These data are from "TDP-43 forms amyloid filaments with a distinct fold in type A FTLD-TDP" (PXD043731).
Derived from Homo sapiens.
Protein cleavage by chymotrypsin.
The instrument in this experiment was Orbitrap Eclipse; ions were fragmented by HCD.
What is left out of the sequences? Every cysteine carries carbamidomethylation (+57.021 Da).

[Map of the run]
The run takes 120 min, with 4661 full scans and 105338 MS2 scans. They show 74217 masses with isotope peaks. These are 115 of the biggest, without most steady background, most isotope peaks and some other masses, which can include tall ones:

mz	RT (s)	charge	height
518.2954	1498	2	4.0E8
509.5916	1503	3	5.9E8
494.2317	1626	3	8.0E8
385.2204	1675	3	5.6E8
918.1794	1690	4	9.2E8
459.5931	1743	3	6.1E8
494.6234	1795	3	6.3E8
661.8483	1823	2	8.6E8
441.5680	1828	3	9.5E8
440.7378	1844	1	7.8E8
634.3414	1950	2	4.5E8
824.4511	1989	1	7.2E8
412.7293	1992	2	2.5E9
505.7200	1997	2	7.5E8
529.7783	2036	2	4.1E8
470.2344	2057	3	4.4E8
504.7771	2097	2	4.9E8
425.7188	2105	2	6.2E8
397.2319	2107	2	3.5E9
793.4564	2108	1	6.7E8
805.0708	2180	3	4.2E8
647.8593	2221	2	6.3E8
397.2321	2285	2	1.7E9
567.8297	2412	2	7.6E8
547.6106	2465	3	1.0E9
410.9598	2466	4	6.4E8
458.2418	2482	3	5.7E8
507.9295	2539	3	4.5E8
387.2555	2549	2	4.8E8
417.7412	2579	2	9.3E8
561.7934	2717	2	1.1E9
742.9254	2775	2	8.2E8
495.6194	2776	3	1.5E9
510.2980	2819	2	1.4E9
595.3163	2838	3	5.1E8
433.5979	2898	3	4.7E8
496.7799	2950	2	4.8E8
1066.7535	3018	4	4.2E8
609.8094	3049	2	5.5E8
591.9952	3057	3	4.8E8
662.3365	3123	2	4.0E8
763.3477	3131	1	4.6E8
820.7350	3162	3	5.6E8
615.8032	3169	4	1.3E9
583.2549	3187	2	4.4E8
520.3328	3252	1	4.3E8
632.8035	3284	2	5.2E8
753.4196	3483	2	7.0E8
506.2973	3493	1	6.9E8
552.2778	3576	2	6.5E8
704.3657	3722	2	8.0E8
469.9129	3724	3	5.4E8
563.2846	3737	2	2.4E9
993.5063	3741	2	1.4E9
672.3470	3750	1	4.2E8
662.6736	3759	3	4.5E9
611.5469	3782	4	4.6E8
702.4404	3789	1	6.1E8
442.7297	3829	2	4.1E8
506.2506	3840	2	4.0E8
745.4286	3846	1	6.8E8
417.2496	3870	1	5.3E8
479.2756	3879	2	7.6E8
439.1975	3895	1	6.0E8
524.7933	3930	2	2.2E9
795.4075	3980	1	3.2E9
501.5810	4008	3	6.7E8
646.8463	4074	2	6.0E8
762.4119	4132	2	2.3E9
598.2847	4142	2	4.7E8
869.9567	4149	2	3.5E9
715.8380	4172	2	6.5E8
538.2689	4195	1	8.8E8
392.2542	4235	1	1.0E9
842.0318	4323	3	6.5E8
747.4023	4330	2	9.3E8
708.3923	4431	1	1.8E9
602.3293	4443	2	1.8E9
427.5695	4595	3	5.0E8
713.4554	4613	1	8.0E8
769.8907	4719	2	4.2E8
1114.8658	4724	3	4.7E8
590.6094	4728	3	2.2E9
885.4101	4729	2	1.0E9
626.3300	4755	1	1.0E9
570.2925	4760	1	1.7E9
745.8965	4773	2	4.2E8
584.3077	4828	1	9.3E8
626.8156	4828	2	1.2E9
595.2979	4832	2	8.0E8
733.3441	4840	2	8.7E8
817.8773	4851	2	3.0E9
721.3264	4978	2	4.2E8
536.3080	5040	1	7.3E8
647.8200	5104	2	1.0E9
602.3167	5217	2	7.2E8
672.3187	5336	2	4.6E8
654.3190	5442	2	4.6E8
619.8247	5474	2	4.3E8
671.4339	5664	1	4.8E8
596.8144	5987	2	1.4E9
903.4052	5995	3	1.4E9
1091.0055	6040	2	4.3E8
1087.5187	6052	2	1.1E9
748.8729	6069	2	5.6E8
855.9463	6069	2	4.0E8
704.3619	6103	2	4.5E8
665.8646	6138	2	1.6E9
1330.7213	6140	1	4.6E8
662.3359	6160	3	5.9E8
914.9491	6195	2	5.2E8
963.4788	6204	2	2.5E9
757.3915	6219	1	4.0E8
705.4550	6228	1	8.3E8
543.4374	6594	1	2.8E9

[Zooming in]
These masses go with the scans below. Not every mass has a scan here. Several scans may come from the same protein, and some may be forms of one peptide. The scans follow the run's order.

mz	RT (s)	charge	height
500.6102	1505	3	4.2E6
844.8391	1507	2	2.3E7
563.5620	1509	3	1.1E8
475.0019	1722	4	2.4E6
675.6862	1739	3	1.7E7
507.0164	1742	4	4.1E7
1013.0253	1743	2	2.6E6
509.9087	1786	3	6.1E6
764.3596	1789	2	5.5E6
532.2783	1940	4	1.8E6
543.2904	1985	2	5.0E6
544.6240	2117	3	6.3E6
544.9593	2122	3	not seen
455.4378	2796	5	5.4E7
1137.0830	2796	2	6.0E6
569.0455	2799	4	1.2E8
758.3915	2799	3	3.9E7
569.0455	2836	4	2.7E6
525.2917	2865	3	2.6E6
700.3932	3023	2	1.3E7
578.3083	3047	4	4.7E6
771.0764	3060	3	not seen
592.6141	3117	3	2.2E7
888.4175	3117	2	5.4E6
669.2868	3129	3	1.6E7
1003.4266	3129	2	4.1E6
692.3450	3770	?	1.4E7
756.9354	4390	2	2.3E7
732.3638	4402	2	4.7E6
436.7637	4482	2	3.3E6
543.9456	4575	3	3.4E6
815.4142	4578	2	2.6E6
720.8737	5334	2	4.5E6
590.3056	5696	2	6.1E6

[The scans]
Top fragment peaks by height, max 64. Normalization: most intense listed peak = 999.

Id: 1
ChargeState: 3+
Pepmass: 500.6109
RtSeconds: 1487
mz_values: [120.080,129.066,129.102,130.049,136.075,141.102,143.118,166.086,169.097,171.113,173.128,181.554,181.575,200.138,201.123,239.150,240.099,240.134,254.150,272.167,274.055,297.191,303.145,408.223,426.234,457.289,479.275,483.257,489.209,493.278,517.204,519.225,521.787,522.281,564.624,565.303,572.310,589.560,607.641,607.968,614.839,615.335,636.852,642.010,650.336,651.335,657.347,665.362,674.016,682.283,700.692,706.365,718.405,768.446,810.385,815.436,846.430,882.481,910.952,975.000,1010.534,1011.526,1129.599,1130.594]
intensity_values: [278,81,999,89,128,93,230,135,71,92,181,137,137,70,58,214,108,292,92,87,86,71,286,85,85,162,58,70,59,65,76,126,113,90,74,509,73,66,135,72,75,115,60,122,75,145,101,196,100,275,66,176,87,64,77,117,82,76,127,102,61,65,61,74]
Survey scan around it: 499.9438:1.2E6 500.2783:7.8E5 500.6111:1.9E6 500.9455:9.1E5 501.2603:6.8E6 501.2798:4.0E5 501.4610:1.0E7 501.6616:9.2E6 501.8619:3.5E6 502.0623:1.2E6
Ions assigned: y11(2+) (565.30) | a2 (143.12) | y13(2+) (665.36) | y4 (457.29) | y7 (815.44) | y10(2+) (521.79) | b3-18 (254.15) | b2 (171.11) | b11(2+) (522.28) | y2 (272.17) | y7(2+) (408.22) | b13(2+) (614.84) | y11 M+1 (1130.59) | b7 (572.31) | y9(2+) (493.28) | y11 (1129.60)
Possible sequences: {"GLTVSGGIDKDGKPR": "almost certain"}
Source protein: Glutamate receptor-interacting protein 1 (GRIP1, Q9Y3R0)

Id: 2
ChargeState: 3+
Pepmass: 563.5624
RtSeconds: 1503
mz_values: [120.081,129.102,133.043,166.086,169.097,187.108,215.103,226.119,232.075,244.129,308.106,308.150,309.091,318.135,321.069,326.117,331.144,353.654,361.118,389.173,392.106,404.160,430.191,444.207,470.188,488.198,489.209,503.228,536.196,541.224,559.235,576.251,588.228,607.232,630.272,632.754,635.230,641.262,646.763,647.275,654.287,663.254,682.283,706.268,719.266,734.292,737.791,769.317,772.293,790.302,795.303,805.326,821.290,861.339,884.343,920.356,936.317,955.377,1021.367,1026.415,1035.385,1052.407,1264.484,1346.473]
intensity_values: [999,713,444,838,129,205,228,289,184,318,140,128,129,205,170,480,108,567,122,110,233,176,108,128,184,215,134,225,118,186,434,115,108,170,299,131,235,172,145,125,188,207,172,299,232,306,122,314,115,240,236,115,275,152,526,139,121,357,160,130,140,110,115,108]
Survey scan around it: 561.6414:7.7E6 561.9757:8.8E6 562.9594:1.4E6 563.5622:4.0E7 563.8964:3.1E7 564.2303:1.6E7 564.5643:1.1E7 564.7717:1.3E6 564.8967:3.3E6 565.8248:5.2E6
Ions assigned: imm(F) (120.08) | y1 (166.09) | y7 (884.34) | y2 (326.12) | imm(C(cam)) (133.04) | y8 (955.38) | int. DK (244.13) | y6 (769.32) | b6 (734.29) | y13(2+) (795.30) | int. CCA (392.11) | b2 (215.10) | b4 (503.23) | int. DDKE (488.20) | b5 (663.25) | a2 (187.11) | y5 (654.29) | int. CA (232.08) | int. DKC (404.16) | b12(2+) (682.28) | int. CC (321.07) | b11(2+) (646.76) | b9 (1035.39) | y2-18 (308.11) | b8 (920.36) | int. KEAC (489.21) | y9 (1026.42) | int. DKEA (444.21) | y12(2+) (737.79) | int. EAC (361.12) | b7 (805.33) | int. ADDK (430.19) | y11 (1346.47)
Possible sequences: {"VDKCCAADDKEACF": "almost certain"}
Source protein: Albumin (ALB, P02769, Bos taurus), a common contaminant

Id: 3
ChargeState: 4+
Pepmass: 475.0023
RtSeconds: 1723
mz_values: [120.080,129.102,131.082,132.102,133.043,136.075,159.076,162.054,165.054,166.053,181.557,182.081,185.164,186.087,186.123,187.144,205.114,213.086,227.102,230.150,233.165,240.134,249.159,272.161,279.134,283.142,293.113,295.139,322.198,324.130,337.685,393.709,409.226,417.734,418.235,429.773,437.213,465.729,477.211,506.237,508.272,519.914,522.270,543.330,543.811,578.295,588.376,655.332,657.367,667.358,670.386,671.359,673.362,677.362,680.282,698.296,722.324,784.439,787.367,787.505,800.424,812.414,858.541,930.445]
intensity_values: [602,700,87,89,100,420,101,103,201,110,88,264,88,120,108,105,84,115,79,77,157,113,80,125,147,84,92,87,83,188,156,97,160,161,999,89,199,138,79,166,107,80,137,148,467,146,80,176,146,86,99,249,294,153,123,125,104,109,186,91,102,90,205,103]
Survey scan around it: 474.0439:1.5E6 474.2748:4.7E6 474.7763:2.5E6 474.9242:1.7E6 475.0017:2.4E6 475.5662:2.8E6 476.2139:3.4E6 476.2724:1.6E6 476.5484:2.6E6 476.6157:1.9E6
Ions assigned: y1-18 (129.10) | y9(2+) (543.81) | b4 (437.21) | b3 (324.13) | b6 (698.30) | b6-18 (680.28) | imm(C(cam)) (133.04)
Possible sequences: {"HADICTLPDTEKQIKK": "more likely than not"}
Source protein: Albumin (ALB, P02769, Bos taurus), a common contaminant, if the peptide is right

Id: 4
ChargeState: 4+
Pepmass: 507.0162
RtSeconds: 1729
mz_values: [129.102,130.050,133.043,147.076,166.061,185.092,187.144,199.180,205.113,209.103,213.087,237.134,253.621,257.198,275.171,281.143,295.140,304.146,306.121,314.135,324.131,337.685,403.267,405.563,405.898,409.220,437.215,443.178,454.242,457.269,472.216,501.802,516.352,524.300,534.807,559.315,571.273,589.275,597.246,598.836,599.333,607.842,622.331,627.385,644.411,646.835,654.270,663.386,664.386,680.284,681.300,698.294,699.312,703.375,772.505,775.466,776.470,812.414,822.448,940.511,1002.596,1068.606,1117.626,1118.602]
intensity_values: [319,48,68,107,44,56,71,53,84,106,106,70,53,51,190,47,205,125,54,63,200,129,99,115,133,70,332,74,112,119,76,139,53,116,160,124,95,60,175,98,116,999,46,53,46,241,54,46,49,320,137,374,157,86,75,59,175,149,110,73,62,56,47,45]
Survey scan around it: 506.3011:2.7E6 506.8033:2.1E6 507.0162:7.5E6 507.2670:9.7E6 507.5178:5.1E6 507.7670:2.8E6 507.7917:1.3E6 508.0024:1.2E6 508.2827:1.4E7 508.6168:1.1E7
Ions assigned: y10(2+) (607.84) | b6 (698.29) | b4 (437.22) | b6-18 (680.28) | b3 (324.13) | y2 (275.17) | b5 (597.25) | y8(2+) (501.80) | y10(3+) M+1 (405.90) | y9(2+) (559.32) | y10-17(2+) (599.33) | y10(3+) (405.56) | y1 (147.08) | int. PD (213.09) | b2 (209.10) | y3 (403.27) | y10-18(2+) (598.84) | int. PDTEK (571.27) | y6 (772.51) | int. PDTE (443.18) | a4 (409.22) | imm(C(cam)) (133.04) | int. PDT (314.14) | y8 (1002.60) | int. PD-28 (185.09) | b3-18 (306.12) | y5-17 (627.39) | y4 (516.35) | int. KK (257.20) | y11(2+) (664.39) | y1-17 (130.05) | y9 (1117.63) | y5 (644.41)
Possible sequences: {"HADICTLPDTEKQIKKQ": "almost certain"}
Source protein: Albumin (ALB, P02769, Bos taurus), a common contaminant

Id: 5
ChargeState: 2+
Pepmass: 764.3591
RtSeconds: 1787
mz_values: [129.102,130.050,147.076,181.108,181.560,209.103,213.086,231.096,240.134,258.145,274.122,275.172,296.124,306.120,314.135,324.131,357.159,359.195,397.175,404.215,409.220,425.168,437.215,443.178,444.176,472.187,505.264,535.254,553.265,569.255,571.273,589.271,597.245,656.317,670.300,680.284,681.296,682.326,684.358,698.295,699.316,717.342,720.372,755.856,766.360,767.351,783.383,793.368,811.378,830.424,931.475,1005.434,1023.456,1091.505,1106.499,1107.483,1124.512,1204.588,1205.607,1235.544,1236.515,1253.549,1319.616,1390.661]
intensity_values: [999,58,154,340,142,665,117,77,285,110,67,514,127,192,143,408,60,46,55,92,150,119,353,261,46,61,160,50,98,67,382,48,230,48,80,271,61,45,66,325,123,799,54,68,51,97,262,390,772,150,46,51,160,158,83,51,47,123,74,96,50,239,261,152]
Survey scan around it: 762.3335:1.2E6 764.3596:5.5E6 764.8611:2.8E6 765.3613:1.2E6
Relative to scan 4, the neutral mass is about 497.33 Da lighter. Shared peaks include scan 4's b2, b3, b4, b5, b6, y1 and y2. Shifted by that mass: scan 4's y8 to 505.26 (y4 here).
Ions assigned: y6 (717.34) | b7 (811.38) | b2 (209.10) | y2 (275.17) | b3 (324.13) | b7-18 (793.37) | int. PDTEK (571.27) | b4 (437.22) | a2 (181.11) | b6 (698.30) | b6-18 (680.28) | a7 (783.38) | int. PDTE (443.18) | y11 (1319.62) | b11 (1253.55) | b5 (597.25) | b3-18 (306.12) | b9 (1023.46) | y4 (505.26) | y9 (1091.51) | y1 (147.08) | y12 (1390.66) | a4 (409.22) | y7 (830.42) | int. PDT (314.14) | int. PDT-18 (296.12) | y10 (1204.59) | int. PD (213.09) | y2-17 (258.15) | b11-18 (1235.54) | y3 (404.22) | b10-18 (1106.50) | a6 (670.30) | int. TE (231.10) | int. IC (274.12) | a5 (569.26) | y1-17 (130.05) | b10 (1124.51) | int. TEK (359.20) | y8 (931.48) | b12-18(2+) (682.33)
Possible sequences: {"HADICTLPDTEKQ": "almost certain"}
Source protein: Albumin (ALB, P02769, Bos taurus), a common contaminant

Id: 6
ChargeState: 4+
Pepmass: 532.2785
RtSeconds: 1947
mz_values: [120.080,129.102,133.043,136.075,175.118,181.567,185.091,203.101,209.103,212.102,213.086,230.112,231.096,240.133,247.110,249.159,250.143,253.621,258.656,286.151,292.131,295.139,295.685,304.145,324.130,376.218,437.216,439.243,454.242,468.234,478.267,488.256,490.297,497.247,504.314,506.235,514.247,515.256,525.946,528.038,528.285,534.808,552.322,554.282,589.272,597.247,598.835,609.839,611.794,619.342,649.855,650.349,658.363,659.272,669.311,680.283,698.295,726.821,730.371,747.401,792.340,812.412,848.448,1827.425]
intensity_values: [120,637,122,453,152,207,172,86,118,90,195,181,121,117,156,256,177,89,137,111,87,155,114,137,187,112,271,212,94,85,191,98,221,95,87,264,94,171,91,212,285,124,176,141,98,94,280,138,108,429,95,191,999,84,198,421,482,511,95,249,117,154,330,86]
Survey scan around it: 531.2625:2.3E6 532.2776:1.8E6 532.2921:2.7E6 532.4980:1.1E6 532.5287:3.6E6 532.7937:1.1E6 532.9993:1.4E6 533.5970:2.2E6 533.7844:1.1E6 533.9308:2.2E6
Relative to scan 4, the neutral mass is about 101.05 Da heavier. Recurring here: that scan's b2, b3, b4, b5 and b6. Moved by the same mass, divided by the ion's charge: that scan's y2 to 376.22 (y3 here), y3 to 504.31 (y4 here), y8(2+) to 552.32 (y9(2+) here), y9(2+) to 609.84 (y10(2+) here), y10(2+) to 658.36 (y11(2+) here).
Ions assigned: y11(2+) (658.36) | b6 (698.30) | b6-18 (680.28) | b4 (437.22) | y6(3+) (249.16) | y11(3+) (439.24) | b3 (324.13) | y2-18 (230.11) | y9(2+) (552.32) | y10(2+) (609.84) | imm(C(cam)) (133.04) | y2-17 (231.10) | b2 (209.10) | y3 (376.22) | int. ICTL (488.26) | y11-17(2+) (649.86) | b5 (597.25) | y4 (504.31)
Possible sequences: {"HADICTLPDTEKQIKKQT": "almost certain"}
Source protein: Albumin (ALB, P02769, Bos taurus), a common contaminant

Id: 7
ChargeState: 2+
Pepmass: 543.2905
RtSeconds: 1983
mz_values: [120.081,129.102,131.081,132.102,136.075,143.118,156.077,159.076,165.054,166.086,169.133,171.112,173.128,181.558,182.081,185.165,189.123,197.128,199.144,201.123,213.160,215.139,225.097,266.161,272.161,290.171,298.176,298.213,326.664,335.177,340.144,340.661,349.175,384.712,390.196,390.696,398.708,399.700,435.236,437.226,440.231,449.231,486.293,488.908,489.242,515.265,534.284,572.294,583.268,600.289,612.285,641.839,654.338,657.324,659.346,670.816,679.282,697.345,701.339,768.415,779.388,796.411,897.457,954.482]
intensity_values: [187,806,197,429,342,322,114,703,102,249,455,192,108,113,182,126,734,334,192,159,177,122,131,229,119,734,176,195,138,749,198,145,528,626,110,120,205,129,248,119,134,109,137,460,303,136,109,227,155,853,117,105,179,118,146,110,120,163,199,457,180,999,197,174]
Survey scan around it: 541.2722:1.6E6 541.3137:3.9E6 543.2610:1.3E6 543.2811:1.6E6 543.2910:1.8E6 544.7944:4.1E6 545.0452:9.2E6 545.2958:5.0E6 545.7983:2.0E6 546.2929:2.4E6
Ions assigned: b7 (796.41) | b5 (600.29) | y3 (290.17) | y2 (189.12) | int. TG (159.08) | b6(2+) (349.18) | a7 (768.42) | int. PV-28 (169.13) | y1 (132.10) | imm(Y) (136.08) | int. PV (197.13) | b2 (266.16) | a5 (572.29) | b7(2+) (398.71) | int. TG-28 (131.08) | b8 (897.46) | y2-18 (171.11) | b7-17 (779.39) | int. PVT (298.18) | b9 (954.48) | b6 (697.35) | int. VT (201.12) | b5-17 (583.27) | b6-17(2+) (340.66) | y5 (486.29) | b8-18(2+) (440.23) | b4 (437.23) | y3-18 (272.16) | b7-17(2+) (390.20) | p-18(2+) (534.28) | b8(2+) (449.23) | int. VT-28 (173.13)
Possible sequences: {"HKGNYPVTGL": "almost certain"}
Source protein: Vacuolar protein sorting-associated protein 11 homolog (VPS11, Q9H270)

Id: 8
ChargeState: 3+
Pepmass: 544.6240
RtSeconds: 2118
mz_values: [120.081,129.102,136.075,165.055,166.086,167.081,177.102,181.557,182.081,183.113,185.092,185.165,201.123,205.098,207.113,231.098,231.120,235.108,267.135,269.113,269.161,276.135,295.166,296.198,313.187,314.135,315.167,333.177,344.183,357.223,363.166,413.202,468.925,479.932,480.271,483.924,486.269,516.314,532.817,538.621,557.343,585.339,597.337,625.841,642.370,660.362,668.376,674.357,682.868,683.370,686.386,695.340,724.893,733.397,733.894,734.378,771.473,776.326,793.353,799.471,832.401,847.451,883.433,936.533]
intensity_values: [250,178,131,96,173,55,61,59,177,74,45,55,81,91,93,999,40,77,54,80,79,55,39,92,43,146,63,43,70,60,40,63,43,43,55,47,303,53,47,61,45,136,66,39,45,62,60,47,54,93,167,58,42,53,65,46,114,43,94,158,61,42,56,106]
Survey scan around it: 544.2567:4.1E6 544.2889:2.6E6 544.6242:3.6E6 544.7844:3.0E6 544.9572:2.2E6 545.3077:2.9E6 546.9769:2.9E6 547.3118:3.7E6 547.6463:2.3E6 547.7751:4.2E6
Ions assigned: b4 (486.27) | imm(F) (120.08) | y1 (166.09) | b6 (686.39) | b7 (799.47) | b5 (585.34) | a7 (771.47) | b8 (936.53) | b12(2+) M+1 (683.37) | b10(2+) (597.34) | b13(2+) M+1 (733.89) | int. KEG (315.17) | p-17(3+) (538.62) | y7 (832.40) | b6-18 (668.38) | b3 (357.22) | y6 (695.34) | y2 (267.14) | b12(2+) (682.87) | b13(2+) (733.40) | b9(2+) (532.82) | b12-17(2+) (674.36) | a5 (557.34) | y3-18 (363.17) | b11(2+) (625.84)
Possible sequences: {"RTVEVTLHKEGNTF isolated at M+1": "almost certain"}
Source protein: Glutamate receptor-interacting protein 1 (GRIP1, Q9Y3R0)

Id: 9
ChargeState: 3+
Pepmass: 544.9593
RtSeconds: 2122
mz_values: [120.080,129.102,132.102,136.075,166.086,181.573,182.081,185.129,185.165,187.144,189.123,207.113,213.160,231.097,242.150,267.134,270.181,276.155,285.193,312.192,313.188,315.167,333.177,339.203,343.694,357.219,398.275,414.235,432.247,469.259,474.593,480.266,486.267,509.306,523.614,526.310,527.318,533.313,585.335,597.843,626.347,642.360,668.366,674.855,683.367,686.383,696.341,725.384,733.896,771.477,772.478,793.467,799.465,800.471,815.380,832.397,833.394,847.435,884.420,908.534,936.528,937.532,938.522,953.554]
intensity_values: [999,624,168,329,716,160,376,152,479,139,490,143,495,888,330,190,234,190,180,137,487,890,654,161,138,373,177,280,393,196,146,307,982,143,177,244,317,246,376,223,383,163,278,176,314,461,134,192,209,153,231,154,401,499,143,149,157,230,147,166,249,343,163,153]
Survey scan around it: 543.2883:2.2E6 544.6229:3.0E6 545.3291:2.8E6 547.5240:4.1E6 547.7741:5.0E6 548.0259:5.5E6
Ions assigned: imm(F) (120.08) | b4 (486.27) | int. KEG (315.17) | y1 (166.09) | b7 M+1 (800.47) | b6 (686.38) | b7 (799.47) | b5 (585.34) | b8 M+1 (937.53) | b6-18 (668.37) | b8 (936.53) | a7 M+1 (772.48) | y2 (267.13) | a8 (908.53) | y7 M+1 (833.39) | a7 (771.48) | y7 (832.40) | b6(2+) (343.69)
Possible sequences: {"RTVEVTLHKEGNTF isolated at M+2": "almost certain"}
Source protein: Glutamate receptor-interacting protein 1 (GRIP1, Q9Y3R0)

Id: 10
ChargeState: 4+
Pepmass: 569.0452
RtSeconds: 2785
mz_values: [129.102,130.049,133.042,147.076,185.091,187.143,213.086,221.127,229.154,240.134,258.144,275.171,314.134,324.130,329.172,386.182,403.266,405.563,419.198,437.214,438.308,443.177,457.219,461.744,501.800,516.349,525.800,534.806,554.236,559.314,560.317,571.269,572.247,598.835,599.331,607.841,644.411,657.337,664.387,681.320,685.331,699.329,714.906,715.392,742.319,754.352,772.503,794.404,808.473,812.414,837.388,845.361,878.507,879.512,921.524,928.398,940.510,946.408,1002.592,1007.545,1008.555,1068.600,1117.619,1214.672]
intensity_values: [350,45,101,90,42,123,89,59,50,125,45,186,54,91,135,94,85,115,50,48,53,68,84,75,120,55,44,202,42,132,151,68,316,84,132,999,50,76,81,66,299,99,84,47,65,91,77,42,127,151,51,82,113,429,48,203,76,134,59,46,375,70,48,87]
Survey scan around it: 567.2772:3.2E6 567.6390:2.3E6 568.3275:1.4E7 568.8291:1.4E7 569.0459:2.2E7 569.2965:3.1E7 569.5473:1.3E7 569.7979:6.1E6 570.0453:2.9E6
Against scan 4, this peptide measures about 248.12 Da heavier. Shared peaks include that scan's y6, y8, y8(2+), y9, y9(2+), y10(2+), y10(3+) and y11(2+). Moved by the same mass: scan 4's b2 to 457.22 (b4 here), b3 to 572.25 (b5 here), b4 to 685.33 (b6 here), b5 to 845.36 (b7 here), b6 to 946.41 (b8 here).
Ions assigned: y10(2+) (607.84) | b5 (572.25) | b6 (685.33) | b8-18 (928.40) | y2 (275.17) | b8 (946.41) | y9(2+) (559.31) | y10-17(2+) (599.33) | y8(2+) (501.80) | y10(3+) (405.56) | imm(C(cam)) (133.04) | int. PDTEKQ (699.33) | b3 (386.18) | int. HAD (324.13) | y1 (147.08) | int. PD (213.09) | y10 (1214.67) | y3 (403.27) | y10-18(2+) (598.84) | b4 (457.22) | y12(2+) (714.91) | b7 (845.36) | y11(2+) (664.39) | y6 (772.50) | a6 (657.34) | int. PDTE (443.18) | int. PDTEK (571.27) | y8 (1002.59) | a2 (221.13) | y4 (516.35) | int. PDT (314.13) | y5 (644.41) | y9 (1117.62) | int. HADI (437.21) | y2-17 (258.14) | y1-17 (130.05) | int. PD-28 (185.09) | b5-18 (554.24)
Possible sequences: {"TFHADICTLPDTEKQIKKQ": "almost certain"}
Source protein: Albumin (ALB, P02769, Bos taurus), a common contaminant

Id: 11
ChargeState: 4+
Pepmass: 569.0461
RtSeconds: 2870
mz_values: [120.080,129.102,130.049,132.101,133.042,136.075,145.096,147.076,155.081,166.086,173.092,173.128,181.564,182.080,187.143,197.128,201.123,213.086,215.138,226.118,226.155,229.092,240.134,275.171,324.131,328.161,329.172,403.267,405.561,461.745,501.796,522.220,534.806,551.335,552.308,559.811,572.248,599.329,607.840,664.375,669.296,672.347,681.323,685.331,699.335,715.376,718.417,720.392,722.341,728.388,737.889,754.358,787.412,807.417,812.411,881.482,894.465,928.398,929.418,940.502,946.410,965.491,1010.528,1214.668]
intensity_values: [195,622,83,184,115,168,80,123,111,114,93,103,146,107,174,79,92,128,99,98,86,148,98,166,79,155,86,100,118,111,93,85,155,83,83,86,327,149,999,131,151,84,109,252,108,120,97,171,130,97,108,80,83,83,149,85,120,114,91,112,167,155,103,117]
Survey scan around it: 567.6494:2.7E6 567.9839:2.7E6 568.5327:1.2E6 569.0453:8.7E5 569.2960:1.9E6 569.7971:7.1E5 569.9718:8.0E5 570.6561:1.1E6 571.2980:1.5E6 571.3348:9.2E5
The same precursor as scan 10. Shared peaks include scan 10's y1, y2, y3, y8(2+), y10, y10(2+), y10(3+) and y11(2+).
Ions assigned: y10(2+) (607.84) | b5 (572.25) | b6 (685.33) | imm(F) (120.08) | b8 (946.41) | y2 (275.17) | y10-17(2+) (599.33) | y11(2+) (664.38) | y1 (147.08) | y10(3+) (405.56) | y10 (1214.67) | imm(C(cam)) (133.04) | b8-18 (928.40) | y3 (403.27) | y8(2+) (501.80) | y1-17 (130.05) | int. HAD (324.13)
Possible sequences: {"TFHADICTLPDTEKQIKKQ": "highly likely"}
Source protein: Albumin (ALB, P02769, Bos taurus), a common contaminant

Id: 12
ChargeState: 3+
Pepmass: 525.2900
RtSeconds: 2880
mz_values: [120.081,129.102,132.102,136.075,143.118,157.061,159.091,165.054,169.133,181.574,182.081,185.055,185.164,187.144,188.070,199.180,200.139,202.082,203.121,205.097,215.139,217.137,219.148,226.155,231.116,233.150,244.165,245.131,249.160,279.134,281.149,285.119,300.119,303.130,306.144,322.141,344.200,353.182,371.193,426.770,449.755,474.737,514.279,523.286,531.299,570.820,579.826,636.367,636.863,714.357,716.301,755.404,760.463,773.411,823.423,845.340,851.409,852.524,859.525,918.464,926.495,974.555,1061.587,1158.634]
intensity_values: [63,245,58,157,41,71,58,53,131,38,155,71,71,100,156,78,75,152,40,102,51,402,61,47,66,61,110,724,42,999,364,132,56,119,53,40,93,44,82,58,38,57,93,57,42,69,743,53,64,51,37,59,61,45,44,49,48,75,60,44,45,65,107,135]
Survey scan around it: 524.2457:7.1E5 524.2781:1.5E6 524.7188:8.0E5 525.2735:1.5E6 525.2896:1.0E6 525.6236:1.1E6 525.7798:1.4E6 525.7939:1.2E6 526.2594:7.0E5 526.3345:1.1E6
Ions assigned: y11(2+) (579.83) | b2 (202.08) | y11 (1158.63) | b3-18 (285.12) | b3 (303.13) | y10 (1061.59) | b2-17 (185.06) | y11-18(2+) (570.82) | y9 (974.56) | y12(2+) M+1 (636.86) | y2 (233.15) | y7 (760.46) | y8 (859.53) | y1 (132.10) | int. PSD (300.12) | y12(2+) (636.37) | y2-18 (215.14) | y10(2+) (531.30)
Possible sequences: {"SNTLPSDVGRKSVTL": "almost certain"}
Source protein: Glutamate receptor-interacting protein 1 (GRIP1, Q9Y3R0)

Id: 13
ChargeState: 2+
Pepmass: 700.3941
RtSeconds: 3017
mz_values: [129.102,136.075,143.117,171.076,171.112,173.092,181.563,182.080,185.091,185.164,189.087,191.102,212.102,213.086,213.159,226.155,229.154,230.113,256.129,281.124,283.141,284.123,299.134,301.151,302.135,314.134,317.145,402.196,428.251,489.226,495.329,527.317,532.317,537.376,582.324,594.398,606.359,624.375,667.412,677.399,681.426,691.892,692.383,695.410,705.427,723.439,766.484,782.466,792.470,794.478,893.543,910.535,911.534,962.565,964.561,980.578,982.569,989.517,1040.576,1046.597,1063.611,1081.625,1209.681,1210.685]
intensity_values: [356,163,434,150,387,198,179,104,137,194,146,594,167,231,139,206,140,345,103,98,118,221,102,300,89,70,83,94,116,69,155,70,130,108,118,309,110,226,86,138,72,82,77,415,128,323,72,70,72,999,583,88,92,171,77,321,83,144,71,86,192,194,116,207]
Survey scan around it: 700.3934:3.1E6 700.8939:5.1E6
Ions assigned: b8 (794.48) | y2 (191.10) | b9 (893.54) | a2 (143.12) | b7 (695.41) | b2 (171.11) | int. TQ (230.11) | b10 (980.58) | y3-18 (301.15) | int. EGP (284.12) | int. PK (226.16) | y2-18 (173.09) | int. LV-28 (185.16) | b11 (1081.63) | b11-18 (1063.61) | b10-18 (962.57) | int. TQ-18 (212.10) | int. ST-18 (171.08) | int. ST (189.09) | int. LV (213.16) | b7-18 (677.40) | b6 (582.32) | b12 (1209.68) | int. PKLVV (537.38) | int. STQ-18 (299.13) | y4-18 (402.20) | y3-17 (302.14) | a7 (667.41) | int. STQ (317.15) | a8 (766.48) | y5-18 (489.23)
Possible sequences: {"AVEGPKLVVSTQTA": "almost certain"}
Source protein: Albumin (ALB, P02769, Bos taurus), a common contaminant

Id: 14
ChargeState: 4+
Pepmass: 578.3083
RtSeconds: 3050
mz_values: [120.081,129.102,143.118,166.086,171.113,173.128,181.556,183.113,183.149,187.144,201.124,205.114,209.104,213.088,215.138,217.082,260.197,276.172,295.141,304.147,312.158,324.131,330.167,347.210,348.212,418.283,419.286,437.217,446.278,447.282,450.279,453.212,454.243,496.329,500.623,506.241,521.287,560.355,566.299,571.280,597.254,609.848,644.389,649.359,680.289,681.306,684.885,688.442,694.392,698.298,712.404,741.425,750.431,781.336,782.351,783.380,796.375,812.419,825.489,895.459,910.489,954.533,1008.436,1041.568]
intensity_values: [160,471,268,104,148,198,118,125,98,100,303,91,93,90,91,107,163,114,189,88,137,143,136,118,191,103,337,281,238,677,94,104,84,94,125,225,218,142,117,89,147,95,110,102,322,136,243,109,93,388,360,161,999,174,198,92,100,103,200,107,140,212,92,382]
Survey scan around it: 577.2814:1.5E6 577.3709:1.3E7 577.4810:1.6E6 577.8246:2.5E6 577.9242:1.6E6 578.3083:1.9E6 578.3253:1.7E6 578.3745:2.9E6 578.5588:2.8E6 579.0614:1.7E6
Relative to scan 6, the neutral mass is about 184.12 Da heavier. Recurring here: scan 6's b2, b3, b4, b5 and b6. Shifted by that mass, divided by the ion's charge: that scan's y4 to 688.44 (y6 here), y9(2+) to 644.39 (y11(2+) here), y11(2+) to 750.43 (y13(2+) here), y11(3+) to 500.62 (y13(3+) here).
Ions assigned: y13(2+) (750.43) | b6 (698.30) | b6-18 (680.29) | b4 (437.22) | y13-18(2+) (741.43) | b5 (597.25) | b3 (324.13) | y13(3+) (500.62) | y11(2+) (644.39) | y6 (688.44) | b2 (209.10) | int. PDTEK (571.28)
Possible sequences: {"HADICTLPDTEKQIKKQTAL": "highly likely"}
Source protein: Albumin (ALB, P02769, Bos taurus), a common contaminant

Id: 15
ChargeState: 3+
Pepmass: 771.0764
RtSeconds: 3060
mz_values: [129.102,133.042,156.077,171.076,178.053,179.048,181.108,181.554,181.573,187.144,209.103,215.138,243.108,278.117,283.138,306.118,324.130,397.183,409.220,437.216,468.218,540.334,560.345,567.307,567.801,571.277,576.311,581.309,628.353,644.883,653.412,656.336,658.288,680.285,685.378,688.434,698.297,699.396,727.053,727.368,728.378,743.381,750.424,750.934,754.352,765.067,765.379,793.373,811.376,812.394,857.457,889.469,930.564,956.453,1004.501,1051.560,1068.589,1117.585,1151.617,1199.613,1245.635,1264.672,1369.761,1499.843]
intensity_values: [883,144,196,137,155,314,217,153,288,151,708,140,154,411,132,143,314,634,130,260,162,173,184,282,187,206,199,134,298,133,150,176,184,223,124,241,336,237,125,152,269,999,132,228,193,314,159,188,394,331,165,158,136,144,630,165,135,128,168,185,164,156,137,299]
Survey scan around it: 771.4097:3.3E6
Ions assigned: b2 (209.10) | b7-18(2+) (397.18) | b7 (811.38) | b6 (698.30) | b3 (324.13) | p-17(3+) (765.07) | y13 (1499.84) | b4 (437.22) | y6 (688.43) | b6-18 (680.29) | a2 (181.11) | b7-18 (793.37) | y5 (560.35) | y18(2+) (1051.56) | imm(C(cam)) (133.04) | b3-18 (306.12) | y13(2+) (750.42) | a4 (409.22)
Possible sequences: {"HADICTLPDTEKQIKKQTAL isolated at M+1": "highly likely"}
Source protein: Albumin (ALB, P02769, Bos taurus), a common contaminant

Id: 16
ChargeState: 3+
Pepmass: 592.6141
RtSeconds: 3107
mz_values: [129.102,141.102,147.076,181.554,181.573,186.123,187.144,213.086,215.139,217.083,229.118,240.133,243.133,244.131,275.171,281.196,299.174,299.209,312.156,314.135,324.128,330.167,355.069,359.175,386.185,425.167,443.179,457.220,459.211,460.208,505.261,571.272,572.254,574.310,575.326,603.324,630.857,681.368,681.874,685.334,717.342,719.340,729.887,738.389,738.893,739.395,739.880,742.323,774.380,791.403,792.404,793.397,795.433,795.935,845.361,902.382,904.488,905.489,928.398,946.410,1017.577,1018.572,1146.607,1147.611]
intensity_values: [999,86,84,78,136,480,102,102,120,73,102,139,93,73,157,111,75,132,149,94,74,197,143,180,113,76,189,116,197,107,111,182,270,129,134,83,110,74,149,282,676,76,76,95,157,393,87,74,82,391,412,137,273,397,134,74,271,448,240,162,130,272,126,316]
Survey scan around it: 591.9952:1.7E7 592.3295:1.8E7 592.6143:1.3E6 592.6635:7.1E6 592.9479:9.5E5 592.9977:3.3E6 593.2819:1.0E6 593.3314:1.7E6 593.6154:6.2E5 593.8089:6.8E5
Against scan 5, the neutral mass is about 248.12 Da heavier. Recurring here: that scan's y1, y2, y4 and y6. Shifted by that mass: scan 5's b2 to 457.22 (b4 here), b3 to 572.25 (b5 here), b4 to 685.33 (b6 here), b5 to 845.36 (b7 here), b6 to 946.41 (b8 here).
Ions assigned: y6 (717.34) | b6 (685.33) | b5 (572.25) | b8-18 (928.40) | int. PDTE (443.18) | int. PDTEK (571.27) | y6(2+) (359.18) | b8 (946.41) | y2 (275.17) | b7 (845.36) | b4 (457.22) | b3 (386.19) | y4 (505.26) | int. PDT (314.14) | y1 (147.08) | b13-18(2+) (742.32) | int. HAD (324.13) | y4-18(2+) (244.13)
Possible sequences: {"TFHADICTLPDTEKQ": "almost certain"}
Source protein: Albumin (ALB, P02769, Bos taurus), a common contaminant

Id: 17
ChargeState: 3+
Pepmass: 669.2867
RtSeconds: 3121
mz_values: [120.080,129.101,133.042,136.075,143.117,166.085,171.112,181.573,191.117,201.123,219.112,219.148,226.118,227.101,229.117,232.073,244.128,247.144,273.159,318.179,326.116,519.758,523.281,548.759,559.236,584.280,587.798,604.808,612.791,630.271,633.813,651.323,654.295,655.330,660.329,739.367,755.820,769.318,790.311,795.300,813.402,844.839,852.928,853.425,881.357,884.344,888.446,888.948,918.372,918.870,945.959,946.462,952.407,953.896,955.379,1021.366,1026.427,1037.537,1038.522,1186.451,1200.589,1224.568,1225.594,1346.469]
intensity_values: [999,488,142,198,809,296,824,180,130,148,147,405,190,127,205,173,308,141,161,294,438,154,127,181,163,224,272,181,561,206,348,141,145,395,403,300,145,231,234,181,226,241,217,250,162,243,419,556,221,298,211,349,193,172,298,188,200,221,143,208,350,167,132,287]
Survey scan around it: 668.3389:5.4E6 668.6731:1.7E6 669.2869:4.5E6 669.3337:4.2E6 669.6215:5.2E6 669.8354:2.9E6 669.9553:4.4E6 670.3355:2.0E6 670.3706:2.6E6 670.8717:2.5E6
Relative to scan 2, this peptide measures about 317.17 Da heavier. The peaks in common include that scan's y2, y5, y6, y7, y8, y9, y11 and y13(2+).
Ions assigned: imm(F) (120.08) | b2 (171.11) | a2 (143.12) | y2 (326.12) | y15(2+) M+1 (918.87) | y8 (955.38) | y1 (166.09) | b3 (318.18) | y11 (1346.47) | y7 (884.34) | y14(2+) (844.84) | y6 (769.32) | y15(2+) (918.37) | y10 (1186.45) | y9 (1026.43) | y13(2+) (795.30) | y16(2+) (953.90) | y5 (654.30) | imm(C(cam)) (133.04)
Possible sequences: {"VAFVDKCCAADDKEACF": "almost certain"}
Source protein: Albumin (ALB, P02769, Bos taurus), a common contaminant

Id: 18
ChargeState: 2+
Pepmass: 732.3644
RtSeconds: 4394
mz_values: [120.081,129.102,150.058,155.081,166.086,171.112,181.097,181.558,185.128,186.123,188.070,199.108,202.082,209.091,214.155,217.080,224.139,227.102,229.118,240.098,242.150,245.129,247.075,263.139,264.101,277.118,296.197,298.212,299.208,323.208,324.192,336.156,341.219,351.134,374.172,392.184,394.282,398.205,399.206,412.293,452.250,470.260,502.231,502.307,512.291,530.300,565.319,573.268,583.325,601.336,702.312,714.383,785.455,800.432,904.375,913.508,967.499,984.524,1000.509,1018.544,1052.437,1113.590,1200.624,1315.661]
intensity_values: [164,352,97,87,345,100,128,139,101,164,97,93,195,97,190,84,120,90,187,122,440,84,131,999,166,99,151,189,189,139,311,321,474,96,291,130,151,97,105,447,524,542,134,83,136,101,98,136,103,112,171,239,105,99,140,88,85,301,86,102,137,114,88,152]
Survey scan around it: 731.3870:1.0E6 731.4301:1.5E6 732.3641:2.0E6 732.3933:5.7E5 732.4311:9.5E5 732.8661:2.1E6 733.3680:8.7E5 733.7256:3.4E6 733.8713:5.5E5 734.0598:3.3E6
Ions assigned: b4 (412.29) | b3 (299.21) | y2 (264.10) | imm(F) (120.08) | b4-18 (394.28) | y9 (1052.44) | y2-17 (247.08) | b10 (1113.59) | b7 (785.46) | b2 (171.11) | y1 (150.06) | y3 (351.13) | b8 (913.51) | b11 (1200.62)
Possible sequences: {"IGKLPFEQAESNM": "almost certain"}
Source protein: Vacuolar protein sorting-associated protein 11 homolog (VPS11, Q9H270)

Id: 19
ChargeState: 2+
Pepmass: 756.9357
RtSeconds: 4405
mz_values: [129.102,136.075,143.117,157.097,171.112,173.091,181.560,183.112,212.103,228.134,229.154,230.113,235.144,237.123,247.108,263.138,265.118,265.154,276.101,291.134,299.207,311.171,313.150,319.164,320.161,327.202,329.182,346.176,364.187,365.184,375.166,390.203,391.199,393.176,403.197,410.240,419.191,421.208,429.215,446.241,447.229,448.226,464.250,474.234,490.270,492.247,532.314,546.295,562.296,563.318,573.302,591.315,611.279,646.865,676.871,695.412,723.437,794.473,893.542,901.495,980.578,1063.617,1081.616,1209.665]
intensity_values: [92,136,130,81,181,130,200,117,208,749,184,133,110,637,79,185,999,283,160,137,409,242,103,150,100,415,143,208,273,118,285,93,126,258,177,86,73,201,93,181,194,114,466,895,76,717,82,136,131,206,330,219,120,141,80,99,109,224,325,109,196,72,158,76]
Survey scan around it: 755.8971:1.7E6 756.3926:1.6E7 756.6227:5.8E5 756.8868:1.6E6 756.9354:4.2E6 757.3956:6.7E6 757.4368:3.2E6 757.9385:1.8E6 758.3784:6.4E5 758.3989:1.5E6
Relative to scan 13, this peptide measures about 113.08 Da heavier. The peaks in common include scan 13's b2, b7, b8, b9, b10, b11 and b12.
Ions assigned: b9 (893.54) | b8 (794.47) | b10 (980.58) | b2 (171.11) | b11 (1081.62) | b13-18(2+) (646.87) | a2 (143.12) | b7 (695.41) | b11-18(2+) (532.31) | b12 (1209.67) | b11-18 (1063.62)
Possible sequences: {"AVEGPKLVVSTQTAL": "highly likely"}
Source protein: Albumin (ALB, P02769, Bos taurus), a common contaminant

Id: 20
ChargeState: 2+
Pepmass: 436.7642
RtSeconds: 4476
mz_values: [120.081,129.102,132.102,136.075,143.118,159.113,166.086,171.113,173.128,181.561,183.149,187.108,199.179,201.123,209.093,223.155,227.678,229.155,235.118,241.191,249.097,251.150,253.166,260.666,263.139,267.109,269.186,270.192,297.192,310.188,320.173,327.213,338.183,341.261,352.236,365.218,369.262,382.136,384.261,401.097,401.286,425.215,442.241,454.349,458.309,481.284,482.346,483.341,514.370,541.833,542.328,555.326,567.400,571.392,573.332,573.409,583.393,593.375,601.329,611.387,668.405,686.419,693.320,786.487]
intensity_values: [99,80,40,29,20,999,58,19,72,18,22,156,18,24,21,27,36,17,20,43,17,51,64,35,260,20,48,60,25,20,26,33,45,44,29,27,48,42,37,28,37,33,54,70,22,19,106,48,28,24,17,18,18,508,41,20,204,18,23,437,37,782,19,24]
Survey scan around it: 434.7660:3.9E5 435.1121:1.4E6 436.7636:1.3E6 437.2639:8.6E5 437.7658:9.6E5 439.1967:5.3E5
Ions assigned: a2 (159.11) | y6 (686.42) | y5 (571.39) | b2 (187.11) | int. IR (270.19) | int. DGIR (442.24) | y1 (132.10) | y3-17 (384.26) | y6-18 (668.41) | y3 (401.29) | int. GIR (327.21) | y4 (514.37) | int. GI-28 (143.12) | int. GI (171.11)
Possible sequences: {"SVDGIRLL": "almost certain"}
Source protein: Glutamate receptor-interacting protein 1 (GRIP1, Q9Y3R0)

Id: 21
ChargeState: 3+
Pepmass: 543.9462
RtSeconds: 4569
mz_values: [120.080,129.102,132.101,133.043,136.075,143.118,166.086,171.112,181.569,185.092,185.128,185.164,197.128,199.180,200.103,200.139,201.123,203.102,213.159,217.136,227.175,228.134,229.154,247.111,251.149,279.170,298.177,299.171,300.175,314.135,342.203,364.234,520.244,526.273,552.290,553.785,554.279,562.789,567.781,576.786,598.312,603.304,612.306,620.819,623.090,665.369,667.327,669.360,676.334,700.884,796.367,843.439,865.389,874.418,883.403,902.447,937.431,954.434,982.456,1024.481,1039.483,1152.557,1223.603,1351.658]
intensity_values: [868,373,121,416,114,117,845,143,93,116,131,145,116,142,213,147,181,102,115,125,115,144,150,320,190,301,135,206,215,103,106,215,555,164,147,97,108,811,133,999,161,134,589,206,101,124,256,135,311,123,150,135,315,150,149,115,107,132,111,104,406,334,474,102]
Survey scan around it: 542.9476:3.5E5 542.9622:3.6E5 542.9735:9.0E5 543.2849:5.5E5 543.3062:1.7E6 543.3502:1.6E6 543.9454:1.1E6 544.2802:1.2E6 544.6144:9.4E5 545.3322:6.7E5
Ions assigned: b11(2+) (576.79) | imm(F) (120.08) | y1 (166.09) | b12(2+) (612.31) | b10(2+) (520.24) | b12 (1223.60) | b10 (1039.48) | b11 (1152.56) | b13(2+) (676.33) | y2 (279.17) | b13-18(2+) (667.33) | int. AQ (200.10) | int. HL (251.15) | b2 (200.14) | b5 (552.29) | int. GL (171.11) | b12-18(2+) (603.30) | b11-18(2+) (567.78) | int. LA (185.13) | b6 (665.37) | int. GL-28 (143.12) | b9 (982.46) | b13 (1351.66)
Possible sequences: {"AKSQHLDSDGLAQIF": "almost certain"}
Source protein: Vacuolar protein sorting-associated protein 11 homolog (VPS11, Q9H270)

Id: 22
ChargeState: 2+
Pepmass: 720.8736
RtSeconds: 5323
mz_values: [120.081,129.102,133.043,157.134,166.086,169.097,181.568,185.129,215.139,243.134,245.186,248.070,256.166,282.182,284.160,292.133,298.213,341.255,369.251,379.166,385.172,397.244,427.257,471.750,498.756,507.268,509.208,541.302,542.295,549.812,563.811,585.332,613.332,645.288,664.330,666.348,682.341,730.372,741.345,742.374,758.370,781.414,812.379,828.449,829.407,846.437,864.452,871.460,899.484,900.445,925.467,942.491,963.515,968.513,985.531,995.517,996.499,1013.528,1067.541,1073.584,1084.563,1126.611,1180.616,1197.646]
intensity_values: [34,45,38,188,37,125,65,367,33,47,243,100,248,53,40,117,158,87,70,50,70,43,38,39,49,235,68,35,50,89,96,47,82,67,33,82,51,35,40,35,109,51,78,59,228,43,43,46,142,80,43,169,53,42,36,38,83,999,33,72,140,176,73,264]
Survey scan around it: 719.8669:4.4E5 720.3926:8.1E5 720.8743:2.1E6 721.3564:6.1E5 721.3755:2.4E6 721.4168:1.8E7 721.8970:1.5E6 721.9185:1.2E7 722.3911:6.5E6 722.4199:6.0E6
Ions assigned: b2 (169.10) | y2 (292.13) | b7 (666.35) | b10 (963.52) | b3 (282.18) | y3 (379.17) | b9-18 (846.44) | b9 (864.45) | imm(C(cam)) (133.04)
Possible sequences: {"PAIPGTEPTVVSCL": "highly likely"}
Source protein: Vacuolar protein sorting-associated protein 11 homolog (VPS11, Q9H270)

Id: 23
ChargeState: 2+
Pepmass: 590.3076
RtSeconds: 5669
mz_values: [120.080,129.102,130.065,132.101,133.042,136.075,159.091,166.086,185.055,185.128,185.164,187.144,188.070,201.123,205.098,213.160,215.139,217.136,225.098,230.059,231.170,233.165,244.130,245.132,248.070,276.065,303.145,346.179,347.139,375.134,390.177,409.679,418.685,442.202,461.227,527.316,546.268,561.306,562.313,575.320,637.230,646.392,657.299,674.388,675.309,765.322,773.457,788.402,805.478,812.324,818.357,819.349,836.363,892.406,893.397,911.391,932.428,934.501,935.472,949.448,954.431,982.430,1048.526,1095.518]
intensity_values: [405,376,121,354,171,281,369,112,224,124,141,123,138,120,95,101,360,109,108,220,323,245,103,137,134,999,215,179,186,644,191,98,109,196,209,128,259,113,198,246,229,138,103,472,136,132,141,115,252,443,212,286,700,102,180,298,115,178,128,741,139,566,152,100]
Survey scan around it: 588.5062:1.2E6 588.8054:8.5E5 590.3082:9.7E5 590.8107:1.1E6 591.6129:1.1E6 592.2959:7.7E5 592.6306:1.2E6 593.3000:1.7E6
Ions assigned: b2 (276.07) | b8 (949.45) | b7 (836.36) | b3 (375.13) | imm(F) (120.08) | y1 (132.10) | y2 (231.17) | y7 (805.48) | b5 (637.23) | b7-18 (818.36) | a3 (347.14) | a1 (133.04) | b9 (1048.53) | a2 (248.07) | b6 (765.32) | int. AL (185.13) | b8-17 (932.43) | b7(2+) (418.69) | int. DK (244.13) | y2-18 (213.16) | b7-18(2+) (409.68)
Possible sequences: {"CDVFDKALVL": "almost certain"}
Source protein: Vacuolar protein sorting-associated protein 11 homolog (VPS11, Q9H270)
Further peaks fit a co-eluting peptide: YFDRDDVALEGVSHF, 3+, precursor 590.61. Ions: y1 (166.09) | y2 (303.15) | y3 (390.18) | y5 (546.27) | y6 (675.31) | b6 (812.32) | b7 (911.39) | b8 (982.43) | b9 (1095.52)

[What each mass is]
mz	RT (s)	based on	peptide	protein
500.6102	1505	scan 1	GLTVSGGIDKDGKPR	GRIP1
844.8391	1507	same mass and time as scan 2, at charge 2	VDKCCAADDKEACF	ALB of Bos taurus, a contaminant
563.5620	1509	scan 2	VDKCCAADDKEACF	ALB of Bos taurus, a contaminant
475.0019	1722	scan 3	HADICTLPDTEKQIKK (uncertain)	ALB of Bos taurus, a contaminant, if the peptide is right
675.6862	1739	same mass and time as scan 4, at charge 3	HADICTLPDTEKQIKKQ	ALB of Bos taurus, a contaminant
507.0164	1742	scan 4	HADICTLPDTEKQIKKQ	ALB of Bos taurus, a contaminant
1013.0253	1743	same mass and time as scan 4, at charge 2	HADICTLPDTEKQIKKQ	ALB of Bos taurus, a contaminant
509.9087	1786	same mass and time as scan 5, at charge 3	HADICTLPDTEKQ	ALB of Bos taurus, a contaminant
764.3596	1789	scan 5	HADICTLPDTEKQ	ALB of Bos taurus, a contaminant
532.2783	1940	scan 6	HADICTLPDTEKQIKKQT	ALB of Bos taurus, a contaminant
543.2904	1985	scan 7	HKGNYPVTGL	VPS11
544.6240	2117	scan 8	RTVEVTLHKEGNTF isolated at M+1	GRIP1
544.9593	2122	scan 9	RTVEVTLHKEGNTF isolated at M+2	GRIP1
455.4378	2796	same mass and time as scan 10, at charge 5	TFHADICTLPDTEKQIKKQ	ALB of Bos taurus, a contaminant
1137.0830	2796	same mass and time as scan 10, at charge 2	TFHADICTLPDTEKQIKKQ	ALB of Bos taurus, a contaminant
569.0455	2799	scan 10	TFHADICTLPDTEKQIKKQ	ALB of Bos taurus, a contaminant
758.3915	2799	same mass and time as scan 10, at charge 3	TFHADICTLPDTEKQIKKQ	ALB of Bos taurus, a contaminant
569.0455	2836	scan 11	TFHADICTLPDTEKQIKKQ	ALB of Bos taurus, a contaminant
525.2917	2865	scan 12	SNTLPSDVGRKSVTL	GRIP1
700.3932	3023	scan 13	AVEGPKLVVSTQTA	ALB of Bos taurus, a contaminant
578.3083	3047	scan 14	HADICTLPDTEKQIKKQTAL	ALB of Bos taurus, a contaminant
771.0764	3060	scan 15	HADICTLPDTEKQIKKQTAL isolated at M+1	ALB of Bos taurus, a contaminant
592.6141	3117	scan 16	TFHADICTLPDTEKQ	ALB of Bos taurus, a contaminant
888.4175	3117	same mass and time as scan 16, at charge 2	TFHADICTLPDTEKQ	ALB of Bos taurus, a contaminant
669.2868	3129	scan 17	VAFVDKCCAADDKEACF	ALB of Bos taurus, a contaminant
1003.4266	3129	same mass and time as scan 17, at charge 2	VAFVDKCCAADDKEACF	ALB of Bos taurus, a contaminant
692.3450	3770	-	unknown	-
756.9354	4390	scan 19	AVEGPKLVVSTQTAL	ALB of Bos taurus, a contaminant
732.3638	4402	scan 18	IGKLPFEQAESNM	VPS11
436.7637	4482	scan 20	SVDGIRLL	GRIP1
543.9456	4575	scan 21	AKSQHLDSDGLAQIF	VPS11
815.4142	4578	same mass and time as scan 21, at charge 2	AKSQHLDSDGLAQIF	VPS11
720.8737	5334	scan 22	PAIPGTEPTVVSCL	VPS11
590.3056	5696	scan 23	CDVFDKALVL	VPS11

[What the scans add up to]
- Scans 1, 8, 9, 12 and 20: 4 peptides of Glutamate receptor-interacting protein 1 (GRIP1, Q9Y3R0). These scans cover residues 65-79, 149-162, 205-212 and 970-984 of its 1128 residues.
- Scans 2, 4, 5, 6, 10, 11, 13, 14, 15, 16, 17 and 19: 10 peptides of Albumin (ALB, P02769, Bos taurus), a common contaminant. These scans cover residues 531-552 and 575-606 of its 607 residues. Scan 3 may belong here too.
- Scans 7, 18, 21, 22 and 23: 5 peptides of Vacuolar protein sorting-associated protein 11 homolog (VPS11, Q9H270). These scans cover residues 133-146, 183-192, 377-391, 533-545 and 660-669 of its 941 residues.